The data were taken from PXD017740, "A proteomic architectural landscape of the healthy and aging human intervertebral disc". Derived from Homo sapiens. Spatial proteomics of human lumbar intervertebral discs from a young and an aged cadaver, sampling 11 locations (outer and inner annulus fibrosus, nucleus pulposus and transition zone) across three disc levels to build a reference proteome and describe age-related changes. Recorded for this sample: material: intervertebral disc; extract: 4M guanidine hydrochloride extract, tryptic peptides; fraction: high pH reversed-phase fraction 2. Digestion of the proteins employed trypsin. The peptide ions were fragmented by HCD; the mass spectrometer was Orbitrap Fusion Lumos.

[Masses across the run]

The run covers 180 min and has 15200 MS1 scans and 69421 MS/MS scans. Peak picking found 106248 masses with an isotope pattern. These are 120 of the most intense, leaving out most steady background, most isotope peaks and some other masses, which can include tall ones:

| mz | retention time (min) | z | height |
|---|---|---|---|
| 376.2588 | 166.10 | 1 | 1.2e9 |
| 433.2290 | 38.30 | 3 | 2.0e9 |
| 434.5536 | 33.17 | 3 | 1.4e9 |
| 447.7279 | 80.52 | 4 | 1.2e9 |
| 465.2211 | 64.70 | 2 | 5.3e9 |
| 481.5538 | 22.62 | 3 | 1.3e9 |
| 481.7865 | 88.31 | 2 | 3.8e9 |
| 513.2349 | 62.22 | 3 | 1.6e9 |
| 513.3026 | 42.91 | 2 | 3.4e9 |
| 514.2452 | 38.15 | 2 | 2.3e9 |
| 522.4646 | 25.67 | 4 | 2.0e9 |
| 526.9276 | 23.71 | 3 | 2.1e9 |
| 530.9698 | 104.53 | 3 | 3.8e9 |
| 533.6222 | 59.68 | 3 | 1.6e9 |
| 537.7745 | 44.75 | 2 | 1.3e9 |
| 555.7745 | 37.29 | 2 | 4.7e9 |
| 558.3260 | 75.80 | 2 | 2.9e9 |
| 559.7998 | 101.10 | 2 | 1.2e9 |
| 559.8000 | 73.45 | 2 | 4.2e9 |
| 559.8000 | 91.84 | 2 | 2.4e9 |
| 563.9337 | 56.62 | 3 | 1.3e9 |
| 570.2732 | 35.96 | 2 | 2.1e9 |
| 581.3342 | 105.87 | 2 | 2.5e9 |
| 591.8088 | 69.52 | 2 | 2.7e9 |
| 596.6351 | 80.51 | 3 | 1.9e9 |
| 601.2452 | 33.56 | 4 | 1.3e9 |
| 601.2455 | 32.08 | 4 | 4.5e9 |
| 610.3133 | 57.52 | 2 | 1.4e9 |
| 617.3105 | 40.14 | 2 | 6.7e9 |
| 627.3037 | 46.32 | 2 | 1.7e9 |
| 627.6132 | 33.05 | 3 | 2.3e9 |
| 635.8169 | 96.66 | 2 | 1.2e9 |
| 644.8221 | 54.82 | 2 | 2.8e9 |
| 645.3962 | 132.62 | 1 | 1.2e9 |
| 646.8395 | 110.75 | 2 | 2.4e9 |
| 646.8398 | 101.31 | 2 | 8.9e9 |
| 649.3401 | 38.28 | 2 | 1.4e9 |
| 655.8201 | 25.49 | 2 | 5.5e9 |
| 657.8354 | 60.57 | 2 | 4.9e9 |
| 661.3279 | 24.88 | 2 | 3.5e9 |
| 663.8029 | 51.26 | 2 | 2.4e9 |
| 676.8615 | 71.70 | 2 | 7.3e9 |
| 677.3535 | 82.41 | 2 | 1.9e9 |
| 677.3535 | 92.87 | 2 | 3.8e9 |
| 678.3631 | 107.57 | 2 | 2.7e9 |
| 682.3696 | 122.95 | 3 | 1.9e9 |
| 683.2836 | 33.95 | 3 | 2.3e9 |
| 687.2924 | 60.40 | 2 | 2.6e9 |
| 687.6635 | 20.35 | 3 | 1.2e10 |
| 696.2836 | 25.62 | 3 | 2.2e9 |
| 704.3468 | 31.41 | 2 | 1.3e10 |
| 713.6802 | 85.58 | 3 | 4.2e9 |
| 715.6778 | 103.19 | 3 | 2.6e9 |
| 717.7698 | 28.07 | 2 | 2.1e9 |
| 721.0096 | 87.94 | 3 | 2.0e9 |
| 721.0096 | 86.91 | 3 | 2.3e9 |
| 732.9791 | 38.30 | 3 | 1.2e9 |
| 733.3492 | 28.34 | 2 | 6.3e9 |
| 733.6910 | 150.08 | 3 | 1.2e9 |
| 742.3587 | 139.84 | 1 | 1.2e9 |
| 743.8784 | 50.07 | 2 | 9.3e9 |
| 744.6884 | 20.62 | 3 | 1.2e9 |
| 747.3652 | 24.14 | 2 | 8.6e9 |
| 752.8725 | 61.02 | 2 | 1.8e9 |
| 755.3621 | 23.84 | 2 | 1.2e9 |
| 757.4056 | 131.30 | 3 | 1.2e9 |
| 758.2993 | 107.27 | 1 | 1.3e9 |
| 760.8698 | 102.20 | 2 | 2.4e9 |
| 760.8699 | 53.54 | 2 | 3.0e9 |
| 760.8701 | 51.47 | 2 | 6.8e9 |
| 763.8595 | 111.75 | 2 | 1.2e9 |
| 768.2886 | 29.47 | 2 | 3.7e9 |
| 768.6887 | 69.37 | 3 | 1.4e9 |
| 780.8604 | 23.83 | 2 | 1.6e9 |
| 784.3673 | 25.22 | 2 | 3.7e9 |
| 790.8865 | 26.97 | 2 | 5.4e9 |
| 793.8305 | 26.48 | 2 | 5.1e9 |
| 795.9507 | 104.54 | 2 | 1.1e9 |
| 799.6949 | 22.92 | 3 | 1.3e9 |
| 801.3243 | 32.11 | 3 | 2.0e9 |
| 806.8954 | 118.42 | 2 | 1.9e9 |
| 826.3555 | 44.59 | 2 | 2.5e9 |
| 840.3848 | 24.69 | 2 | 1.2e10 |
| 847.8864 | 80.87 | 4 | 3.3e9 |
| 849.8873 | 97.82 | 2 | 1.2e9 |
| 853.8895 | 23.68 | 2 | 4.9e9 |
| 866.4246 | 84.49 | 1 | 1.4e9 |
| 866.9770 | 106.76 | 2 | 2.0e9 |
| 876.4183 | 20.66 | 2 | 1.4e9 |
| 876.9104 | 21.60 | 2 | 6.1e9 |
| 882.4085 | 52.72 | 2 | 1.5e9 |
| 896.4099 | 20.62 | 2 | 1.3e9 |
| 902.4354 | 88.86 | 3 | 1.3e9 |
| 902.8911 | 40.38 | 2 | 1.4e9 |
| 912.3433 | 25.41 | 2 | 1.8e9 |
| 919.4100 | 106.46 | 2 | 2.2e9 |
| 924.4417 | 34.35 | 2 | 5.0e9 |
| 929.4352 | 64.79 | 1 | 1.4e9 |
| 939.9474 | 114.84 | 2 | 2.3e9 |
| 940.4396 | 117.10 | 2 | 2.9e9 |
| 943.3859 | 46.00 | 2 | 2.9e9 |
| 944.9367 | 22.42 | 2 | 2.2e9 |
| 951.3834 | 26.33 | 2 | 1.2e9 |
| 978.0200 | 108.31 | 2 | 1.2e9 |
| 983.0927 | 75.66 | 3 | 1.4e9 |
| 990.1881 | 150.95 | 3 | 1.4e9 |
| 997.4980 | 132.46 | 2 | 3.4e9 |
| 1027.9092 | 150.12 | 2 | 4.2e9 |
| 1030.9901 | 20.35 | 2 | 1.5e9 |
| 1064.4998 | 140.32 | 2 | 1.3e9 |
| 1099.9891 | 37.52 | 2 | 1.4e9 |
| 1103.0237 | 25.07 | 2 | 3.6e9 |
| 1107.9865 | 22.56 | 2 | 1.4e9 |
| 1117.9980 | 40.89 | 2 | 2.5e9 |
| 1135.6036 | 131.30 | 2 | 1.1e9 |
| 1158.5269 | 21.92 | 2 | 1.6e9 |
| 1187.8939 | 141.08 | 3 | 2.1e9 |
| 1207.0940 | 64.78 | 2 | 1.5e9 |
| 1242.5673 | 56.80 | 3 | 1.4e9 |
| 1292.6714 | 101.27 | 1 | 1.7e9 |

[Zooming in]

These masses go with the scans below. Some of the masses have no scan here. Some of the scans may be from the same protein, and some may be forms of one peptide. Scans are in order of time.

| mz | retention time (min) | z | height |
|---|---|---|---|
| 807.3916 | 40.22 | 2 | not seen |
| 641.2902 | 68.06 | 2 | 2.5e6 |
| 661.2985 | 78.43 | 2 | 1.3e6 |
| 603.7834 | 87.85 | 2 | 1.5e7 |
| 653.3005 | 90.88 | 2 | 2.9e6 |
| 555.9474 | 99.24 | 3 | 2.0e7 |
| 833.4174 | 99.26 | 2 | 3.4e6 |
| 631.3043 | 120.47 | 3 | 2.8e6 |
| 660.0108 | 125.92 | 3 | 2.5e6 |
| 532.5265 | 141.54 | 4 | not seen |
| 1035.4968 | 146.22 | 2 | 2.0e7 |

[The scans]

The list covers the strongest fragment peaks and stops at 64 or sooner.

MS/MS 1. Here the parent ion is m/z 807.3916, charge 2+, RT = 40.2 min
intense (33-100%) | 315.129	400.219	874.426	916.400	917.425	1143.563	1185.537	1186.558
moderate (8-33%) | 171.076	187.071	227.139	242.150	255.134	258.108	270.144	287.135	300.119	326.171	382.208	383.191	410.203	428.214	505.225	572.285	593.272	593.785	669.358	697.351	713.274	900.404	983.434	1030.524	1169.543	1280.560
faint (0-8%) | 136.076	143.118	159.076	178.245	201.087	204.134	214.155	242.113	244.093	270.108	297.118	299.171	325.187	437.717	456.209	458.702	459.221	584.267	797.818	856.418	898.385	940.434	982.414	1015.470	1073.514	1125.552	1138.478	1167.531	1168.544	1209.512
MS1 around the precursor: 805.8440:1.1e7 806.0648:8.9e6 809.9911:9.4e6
Labelled peaks: nothing assigned
What it could be: no confident match

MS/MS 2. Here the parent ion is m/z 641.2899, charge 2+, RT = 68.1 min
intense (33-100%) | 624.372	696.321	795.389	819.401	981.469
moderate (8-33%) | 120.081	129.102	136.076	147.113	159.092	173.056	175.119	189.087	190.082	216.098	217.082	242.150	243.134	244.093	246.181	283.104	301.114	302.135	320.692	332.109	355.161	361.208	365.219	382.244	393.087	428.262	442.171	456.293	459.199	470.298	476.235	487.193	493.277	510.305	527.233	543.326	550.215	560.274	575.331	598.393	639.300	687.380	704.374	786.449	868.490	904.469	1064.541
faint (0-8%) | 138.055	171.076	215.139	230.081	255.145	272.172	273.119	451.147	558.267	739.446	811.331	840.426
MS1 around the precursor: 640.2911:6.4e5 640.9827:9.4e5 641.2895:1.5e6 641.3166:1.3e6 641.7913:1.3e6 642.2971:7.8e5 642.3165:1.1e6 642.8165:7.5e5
Labelled peaks: 147.113 -> y1 +K, 246.181 -> y2 +V, 361.208 -> y3 +D, 476.235 -> y4 +D, 639.300 -> y5 +Y, 696.321 -> y6 +G, 795.389 -> y7 +V, 981.469 -> y8 +W, 173.056 -> b2 +GN[Deamidated], 301.114 -> b3 +Q, 487.193 -> b4 +W, 129.102 -> y1-H2O, 283.104 -> b3-H2O, 273.119 -> a3, 459.199 -> a4, 451.147 -> int GYDD, 136.076 -> imm Y, 159.092 -> imm W
What it could be:
1. GN[Deamidated]QWVGYDDVK, confident
Source protein: Chitinase-3-like protein 2 (CHI3L2, Q15782)

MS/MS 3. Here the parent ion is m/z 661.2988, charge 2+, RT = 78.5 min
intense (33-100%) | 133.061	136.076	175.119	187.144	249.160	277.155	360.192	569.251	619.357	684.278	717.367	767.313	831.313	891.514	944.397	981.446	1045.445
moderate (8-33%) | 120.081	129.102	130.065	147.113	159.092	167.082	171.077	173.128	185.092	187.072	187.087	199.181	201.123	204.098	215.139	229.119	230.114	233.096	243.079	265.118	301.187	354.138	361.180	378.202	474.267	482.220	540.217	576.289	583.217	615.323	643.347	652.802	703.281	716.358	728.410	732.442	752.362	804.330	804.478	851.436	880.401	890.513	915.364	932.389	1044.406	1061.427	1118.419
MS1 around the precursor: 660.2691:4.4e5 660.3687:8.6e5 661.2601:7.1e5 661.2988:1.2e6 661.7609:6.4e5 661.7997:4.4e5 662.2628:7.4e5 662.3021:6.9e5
Labelled peaks: 175.119 -> y1 +R, 482.220 -> y3 +FC[Carbamidomethyl], 569.251 -> y4 +S, 684.278 -> y5 +N[Deamidated], 831.313 -> y6 +M[Oxidation], 944.397 -> y7 +I, 1045.445 -> y8 +T, 277.155 -> b2 +LY, 378.202 -> b3 +T, 767.313 -> y6-CH4SO, 880.401 -> y7-CH4SO, 981.446 -> y8-CH4SO, 360.192 -> b3-H2O, 249.160 -> a2, 120.081 -> imm F, 136.076 -> imm Y
What it could be:
1. LYTIM[Oxidation]N[Deamidated]SFC[Carbamidomethyl]R, confident
Source protein: Cytokine-like protein 1 (CYTL1, Q9NRR1)

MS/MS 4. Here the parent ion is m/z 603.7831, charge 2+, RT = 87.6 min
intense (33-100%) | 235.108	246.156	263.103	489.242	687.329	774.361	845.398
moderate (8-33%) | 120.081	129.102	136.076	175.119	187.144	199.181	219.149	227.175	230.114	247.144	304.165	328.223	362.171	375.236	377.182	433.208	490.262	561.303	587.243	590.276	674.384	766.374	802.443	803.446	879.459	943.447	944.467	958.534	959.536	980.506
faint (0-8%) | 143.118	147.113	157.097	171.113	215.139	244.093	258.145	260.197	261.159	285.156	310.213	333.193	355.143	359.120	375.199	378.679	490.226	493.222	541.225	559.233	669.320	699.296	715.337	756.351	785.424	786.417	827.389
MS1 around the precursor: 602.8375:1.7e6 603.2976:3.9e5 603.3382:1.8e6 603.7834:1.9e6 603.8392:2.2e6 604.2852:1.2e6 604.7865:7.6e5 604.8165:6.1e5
Labelled peaks: 147.113 -> y1 +K, 333.193 -> y2 +W, 493.222 -> y3 +C[Carbamidomethyl], 590.276 -> y4 +P, 687.329 -> y5 +P, 774.361 -> y6 +S, 845.398 -> y7 +A, 944.467 -> y8 +V, 263.103 -> b2 +DF, 362.171 -> b3 +V, 433.208 -> b4 +A, 129.102 -> y1-H2O, 756.351 -> y6-H2O, 378.679 -> y6-H2O 2+, 827.389 -> y7-H2O, 235.108 -> a2, 143.118 -> int VA-CO, 171.113 -> int VA, 219.149 -> int FV-CO, 247.144 -> int FV, 258.145 -> int VAS, 355.143 -> int PPC[Carbamidomethyl], 541.225 -> int PPC[Carbamidomethyl]W, 120.081 -> imm F
What it could be:
1. DFVASPPC[Carbamidomethyl]WK, confident
Source protein: Cytokine-like protein 1 (CYTL1, Q9NRR1)

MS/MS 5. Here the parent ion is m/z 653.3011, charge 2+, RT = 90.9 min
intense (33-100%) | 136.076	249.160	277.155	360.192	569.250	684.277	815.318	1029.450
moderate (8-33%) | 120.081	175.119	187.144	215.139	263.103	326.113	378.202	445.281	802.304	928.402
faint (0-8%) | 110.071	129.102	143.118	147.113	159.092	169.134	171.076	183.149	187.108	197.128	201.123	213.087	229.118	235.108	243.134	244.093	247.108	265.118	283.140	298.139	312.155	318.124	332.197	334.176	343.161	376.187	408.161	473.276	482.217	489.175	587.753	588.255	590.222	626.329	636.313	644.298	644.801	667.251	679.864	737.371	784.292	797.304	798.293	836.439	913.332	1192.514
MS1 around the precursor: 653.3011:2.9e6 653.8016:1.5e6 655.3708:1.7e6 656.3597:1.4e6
Relative to scan 3, this peptide measures about 16.00 Da lighter. Recurring here: that scan's b2, b3, y1, y3, y4 and y5. Shifted by that mass: that scan's y6 to 815.318, y7 to 928.402, y8 to 1029.450.
Labelled peaks: 175.119 -> y1 +R, 482.217 -> y3 +FC[Carbamidomethyl], 569.250 -> y4 +S, 684.277 -> y5 +N[Deamidated], 815.318 -> y6 +M, 408.161 -> y6 2+, 928.402 -> y7 +I, 1029.450 -> y8 +T, 1192.514 -> y9 +Y, 277.155 -> b2 +LY, 378.202 -> b3 +T, 318.124 -> y2-NH3, 667.251 -> y5-NH3, 797.304 -> y6-H2O, 798.293 -> y6-NH3, 587.753 -> y9-H2O 2+, 360.192 -> b3-H2O, 473.276 -> b4-H2O, 249.160 -> a2, 644.298 -> precursor-H2O 2+, 187.144 -> int TI-CO, 197.128 -> int TI-H2O, 215.139 -> int TI, 235.108 -> int SF, 247.108 -> int YT-H2O, 265.118 -> int YT, 120.081 -> imm F, 136.076 -> imm Y, 588.255 -> y9-H2O 2+ iso1, 644.801 -> precursor-H2O 2+ iso1
What it could be:
1. LYTIMN[Deamidated]SFC[Carbamidomethyl]R, confident
Source protein: Cytokine-like protein 1 (CYTL1, Q9NRR1)

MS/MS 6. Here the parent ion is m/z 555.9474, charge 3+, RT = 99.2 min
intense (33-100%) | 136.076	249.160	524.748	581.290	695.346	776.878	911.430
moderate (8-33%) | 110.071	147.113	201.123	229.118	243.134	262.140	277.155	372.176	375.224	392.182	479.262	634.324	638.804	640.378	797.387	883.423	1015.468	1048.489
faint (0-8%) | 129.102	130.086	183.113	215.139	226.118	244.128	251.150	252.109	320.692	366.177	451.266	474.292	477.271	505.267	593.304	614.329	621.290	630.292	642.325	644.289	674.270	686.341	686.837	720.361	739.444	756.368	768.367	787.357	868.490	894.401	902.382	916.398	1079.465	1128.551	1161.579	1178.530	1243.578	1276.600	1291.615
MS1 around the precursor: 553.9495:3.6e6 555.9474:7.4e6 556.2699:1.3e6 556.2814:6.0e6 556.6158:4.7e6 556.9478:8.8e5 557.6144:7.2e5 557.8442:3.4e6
Labelled peaks: 147.113 -> y1 +K, 262.140 -> y2 +D, 375.224 -> y3 +L, 474.292 -> y4 +V, 634.324 -> y5 +C[Carbamidomethyl], 797.387 -> y6 +Y, 911.430 -> y7 +N, 1048.489 -> y8 +H, 524.748 -> y8 2+, 1161.579 -> y9 +I, 581.290 -> y9 2+, 1276.600 -> y10 +D, 638.804 -> y10 2+, 695.346 -> y11 2+ +L, 776.878 -> y12 2+ +Y, 277.155 -> b2 +LY, 505.267 -> b4 +LD, 1291.615 -> b10, 129.102 -> y1-H2O, 130.086 -> y1-NH3, 244.128 -> y2-H2O, 894.401 -> y7-NH3, 630.292 -> y10-NH3 2+, 686.341 -> y11-H2O 2+, 686.837 -> y11-NH3 2+, 768.367 -> y12-NH3 2+, 249.160 -> a2, 477.271 -> a4, 201.123 -> int LD-CO, 229.118 -> int LD, 251.150 -> int IH, 252.109 -> int HN, 366.177 -> int DIH, 392.182 -> int YLD, 479.262 -> int LDIH, 110.071 -> imm H, 136.076 -> imm Y
What it could be:
1. LYLDIHNYC[Carbamidomethyl]VLDK, confident
Source protein: Cytokine-like protein 1 (CYTL1, Q9NRR1)

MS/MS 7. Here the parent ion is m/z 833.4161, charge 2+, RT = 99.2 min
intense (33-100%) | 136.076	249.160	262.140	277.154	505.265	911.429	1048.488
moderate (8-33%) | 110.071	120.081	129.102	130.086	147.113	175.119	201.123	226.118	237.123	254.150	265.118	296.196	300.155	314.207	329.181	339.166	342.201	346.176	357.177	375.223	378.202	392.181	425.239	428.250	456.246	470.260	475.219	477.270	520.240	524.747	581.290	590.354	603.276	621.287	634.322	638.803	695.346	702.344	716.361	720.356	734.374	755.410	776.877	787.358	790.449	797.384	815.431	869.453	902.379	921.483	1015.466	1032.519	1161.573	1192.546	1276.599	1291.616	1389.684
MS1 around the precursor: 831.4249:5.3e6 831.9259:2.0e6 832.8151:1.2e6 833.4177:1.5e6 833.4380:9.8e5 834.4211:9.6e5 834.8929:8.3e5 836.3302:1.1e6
Same neutral mass as scan 6, at another charge and at about the same time. Shared peaks include scan 6's y8, y8 2+, y9, y9 2+, y10, y10 2+, y11 2+ and y12 2+.
Labelled peaks: 147.113 -> y1 +K, 262.140 -> y2 +D, 375.223 -> y3 +L, 634.322 -> y5 +C[Carbamidomethyl]V, 797.384 -> y6 +Y, 911.429 -> y7 +N, 1048.488 -> y8 +H, 524.747 -> y8 2+, 1161.573 -> y9 +I, 581.290 -> y9 2+, 1276.599 -> y10 +D, 638.803 -> y10 2+, 1389.684 -> y11 +L, 695.346 -> y11 2+, 776.877 -> y12 2+ +Y, 277.154 -> b2 +LY, 505.265 -> b4 +LD, 755.410 -> b6 +IH, 869.453 -> b7 +N, 1032.519 -> b8 +Y, 1192.546 -> b9 +C[Carbamidomethyl], 1291.616 -> b10 +V, 129.102 -> y1-H2O, 130.086 -> y1-NH3, 249.160 -> a2, 477.270 -> a4, 342.201 -> int LDI, 392.181 -> int YLD, 110.071 -> imm H, 136.076 -> imm Y
What it could be:
1. LYLDIHNYC[Carbamidomethyl]VLDK, confident
Source protein: Cytokine-like protein 1 (CYTL1, Q9NRR1)

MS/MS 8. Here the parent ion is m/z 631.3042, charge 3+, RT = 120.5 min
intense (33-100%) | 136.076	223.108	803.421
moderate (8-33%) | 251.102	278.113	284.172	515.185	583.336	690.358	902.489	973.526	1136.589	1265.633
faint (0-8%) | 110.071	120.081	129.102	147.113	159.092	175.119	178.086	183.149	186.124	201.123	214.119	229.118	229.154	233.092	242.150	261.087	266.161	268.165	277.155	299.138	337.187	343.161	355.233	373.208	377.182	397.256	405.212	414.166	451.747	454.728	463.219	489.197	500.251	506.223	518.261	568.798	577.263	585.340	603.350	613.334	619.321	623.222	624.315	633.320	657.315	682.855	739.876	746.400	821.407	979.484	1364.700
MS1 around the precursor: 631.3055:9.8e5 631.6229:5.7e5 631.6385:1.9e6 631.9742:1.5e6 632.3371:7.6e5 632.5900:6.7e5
Labelled peaks: 147.113 -> y1 +K, 284.172 -> y2 +H, 397.256 -> y3 +I, 583.336 -> y4 +W, 746.400 -> y5 +Y, 803.421 -> y6 +G, 902.489 -> y7 +V, 451.747 -> y7 2+, 973.526 -> y8 +A, 1136.589 -> y9 +Y, 568.798 -> y9 2+, 1265.633 -> y10 +E, 633.320 -> y10 2+, 1364.700 -> y11 +V, 682.855 -> y11 2+, 739.876 -> y12 2+ +N, 821.407 -> y13 2+ +Y, 251.102 -> b2 +SY, 414.166 -> b3 +Y, 129.102 -> y1-H2O, 266.161 -> y2-H2O, 624.315 -> y10-H2O 2+, 233.092 -> b2-H2O, 223.108 -> a2, 186.124 -> int NV-CO, 201.123 -> int VE-CO, 214.119 -> int NV, 229.118 -> int VE, 278.113 -> int YN, 343.161 -> int NVE, 377.182 -> int YNV, 463.219 -> int VEYA, 506.223 -> int YNVE, 110.071 -> imm H, 136.076 -> imm Y, 159.092 -> imm W
What it could be:
1. SYYNVEYAVGYWIHK, confident
Source protein: Chitinase-3-like protein 2 (CHI3L2, Q15782)

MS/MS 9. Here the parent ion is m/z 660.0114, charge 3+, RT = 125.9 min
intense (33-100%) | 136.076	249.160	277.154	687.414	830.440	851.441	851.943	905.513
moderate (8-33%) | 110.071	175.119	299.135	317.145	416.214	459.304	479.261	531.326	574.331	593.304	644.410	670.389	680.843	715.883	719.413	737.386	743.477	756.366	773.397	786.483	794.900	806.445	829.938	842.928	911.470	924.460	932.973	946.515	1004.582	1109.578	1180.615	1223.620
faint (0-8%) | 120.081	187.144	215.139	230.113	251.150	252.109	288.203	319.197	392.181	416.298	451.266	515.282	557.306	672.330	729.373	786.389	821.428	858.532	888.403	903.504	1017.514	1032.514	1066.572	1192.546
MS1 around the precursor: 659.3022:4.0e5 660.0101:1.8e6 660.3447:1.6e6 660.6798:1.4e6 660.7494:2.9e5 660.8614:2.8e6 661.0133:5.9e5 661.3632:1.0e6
Against scan 6, the neutral mass is about 312.19 Da heavier. Recurring here: that scan's b2. Moved by the same mass: scan 6's y1 to 459.304 (y3 here), y2 to 574.331 (y4 here), y3 to 687.414 (y5 here), y4 to 786.483 (y6 here), y5 to 946.515 (y7 here).
Labelled peaks: 175.119 -> y1 +R, 288.203 -> y2 +L, 459.304 -> y3 +K[Carbamyl], 574.331 -> y4 +D, 687.414 -> y5 +L, 786.483 -> y6 +V, 946.515 -> y7 +C[Carbamidomethyl], 1109.578 -> y8 +Y, 1223.620 -> y9 +N, 680.843 -> y10 2+ +H, 737.386 -> y11 2+ +I, 794.900 -> y12 2+ +D, 851.441 -> y13 2+ +L, 932.973 -> y14 2+ +Y, 277.154 -> b2 +LY, 1032.514 -> b8, 1192.546 -> b9 +C[Carbamidomethyl], 557.306 -> y4-NH3, 670.389 -> y5-NH3, 672.330 -> y10-NH3 2+, 786.389 -> y12-NH3 2+, 842.928 -> y13-NH3 2+, 924.460 -> y14-NH3 2+, 249.160 -> a2, 251.150 -> int IH, 252.109 -> int HN, 392.181 -> int YLD, 479.261 -> int LDIH, 110.071 -> imm H, 136.076 -> imm Y, 851.943 -> y13 2+ iso1
What it could be:
1. LYLDIHNYC[Carbamidomethyl]VLDK[Carbamyl]LR, fairly confident
Source protein: Cytokine-like protein 1 (CYTL1, Q9NRR1)

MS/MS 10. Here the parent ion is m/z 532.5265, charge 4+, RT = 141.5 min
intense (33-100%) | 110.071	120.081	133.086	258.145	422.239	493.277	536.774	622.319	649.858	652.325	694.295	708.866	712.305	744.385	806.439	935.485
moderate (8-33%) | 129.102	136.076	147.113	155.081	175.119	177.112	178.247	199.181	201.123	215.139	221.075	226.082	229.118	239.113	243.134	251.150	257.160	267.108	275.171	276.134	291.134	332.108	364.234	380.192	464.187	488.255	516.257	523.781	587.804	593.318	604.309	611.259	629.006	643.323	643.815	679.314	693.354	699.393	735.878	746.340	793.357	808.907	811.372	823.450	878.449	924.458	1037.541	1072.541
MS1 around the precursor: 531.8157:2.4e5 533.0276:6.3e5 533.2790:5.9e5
Labelled peaks: 147.113 -> y1 +K, 275.171 -> y2 +Q, 422.239 -> y3 +F, 493.277 -> y4 +A, 622.319 -> y5 +E, 693.354 -> y6 +A, 806.439 -> y7 +L, 935.485 -> y8 +E, 1072.541 -> y9 +H, 536.774 -> y9 2+, 593.318 -> y10 2+ +I, 649.858 -> y11 2+ +L, 699.393 -> y12 2+ +V, 823.450 -> y14 2+ +FT, 129.102 -> y1-H2O, 257.160 -> y2-H2O, 258.145 -> y2-NH3, 604.309 -> y5-H2O, 226.082 -> b2-H2O, 464.187 -> b4-H2O, 611.259 -> b5-H2O, 712.305 -> b6-H2O, 811.372 -> b7-H2O, 924.458 -> b8-H2O, 1037.541 -> b9-H2O, 587.804 -> b10-H2O 2+, 652.325 -> b11-H2O 2+, 708.866 -> b12-H2O 2+, 744.385 -> b13-H2O 2+, 808.907 -> b14-H2O 2+, 201.123 -> int TV, 215.139 -> int EL-CO, 239.113 -> int TH, 243.134 -> int EL, 251.150 -> int IH, 267.108 -> int HE, 276.134 -> int FQ, 364.234 -> int LIH, 380.192 -> int IHE, 110.071 -> imm H, 120.081 -> imm F
What it could be:
1. ENTHFTVLIHELAEAFQK, confident
Source protein: Chitinase-3-like protein 2 (CHI3L2, Q15782)

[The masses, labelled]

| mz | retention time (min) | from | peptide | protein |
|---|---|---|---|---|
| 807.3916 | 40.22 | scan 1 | no label | - |
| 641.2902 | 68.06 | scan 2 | GN[Deamidated]QWVGYDDVK | CHI3L2 |
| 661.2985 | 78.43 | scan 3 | LYTIM[Oxidation]N[Deamidated]SFC[Carbamidomethyl]R | CYTL1 |
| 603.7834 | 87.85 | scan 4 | DFVASPPC[Carbamidomethyl]WK | CYTL1 |
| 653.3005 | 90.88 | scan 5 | LYTIMN[Deamidated]SFC[Carbamidomethyl]R | CYTL1 |
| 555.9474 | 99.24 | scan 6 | LYLDIHNYC[Carbamidomethyl]VLDK | CYTL1 |
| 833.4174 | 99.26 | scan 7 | LYLDIHNYC[Carbamidomethyl]VLDK | CYTL1 |
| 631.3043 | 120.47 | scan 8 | SYYNVEYAVGYWIHK | CHI3L2 |
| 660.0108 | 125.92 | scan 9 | LYLDIHNYC[Carbamidomethyl]VLDK[Carbamyl]LR | CYTL1 |
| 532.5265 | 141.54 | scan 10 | ENTHFTVLIHELAEAFQK | CHI3L2 |
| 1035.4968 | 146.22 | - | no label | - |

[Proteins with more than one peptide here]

- Scans 2, 8 and 10: 3 peptides of Chitinase-3-like protein 2 (CHI3L2, Q15782). These scans cover residues 151-168, 241-255 and 330-340 of its 390 residues.
- Scans 3, 4, 5, 6, 7 and 9: 4 peptides of Cytokine-like protein 1 (CYTL1, Q9NRR1). These scans cover residues 61-85 and 99-108 of its 136 residues.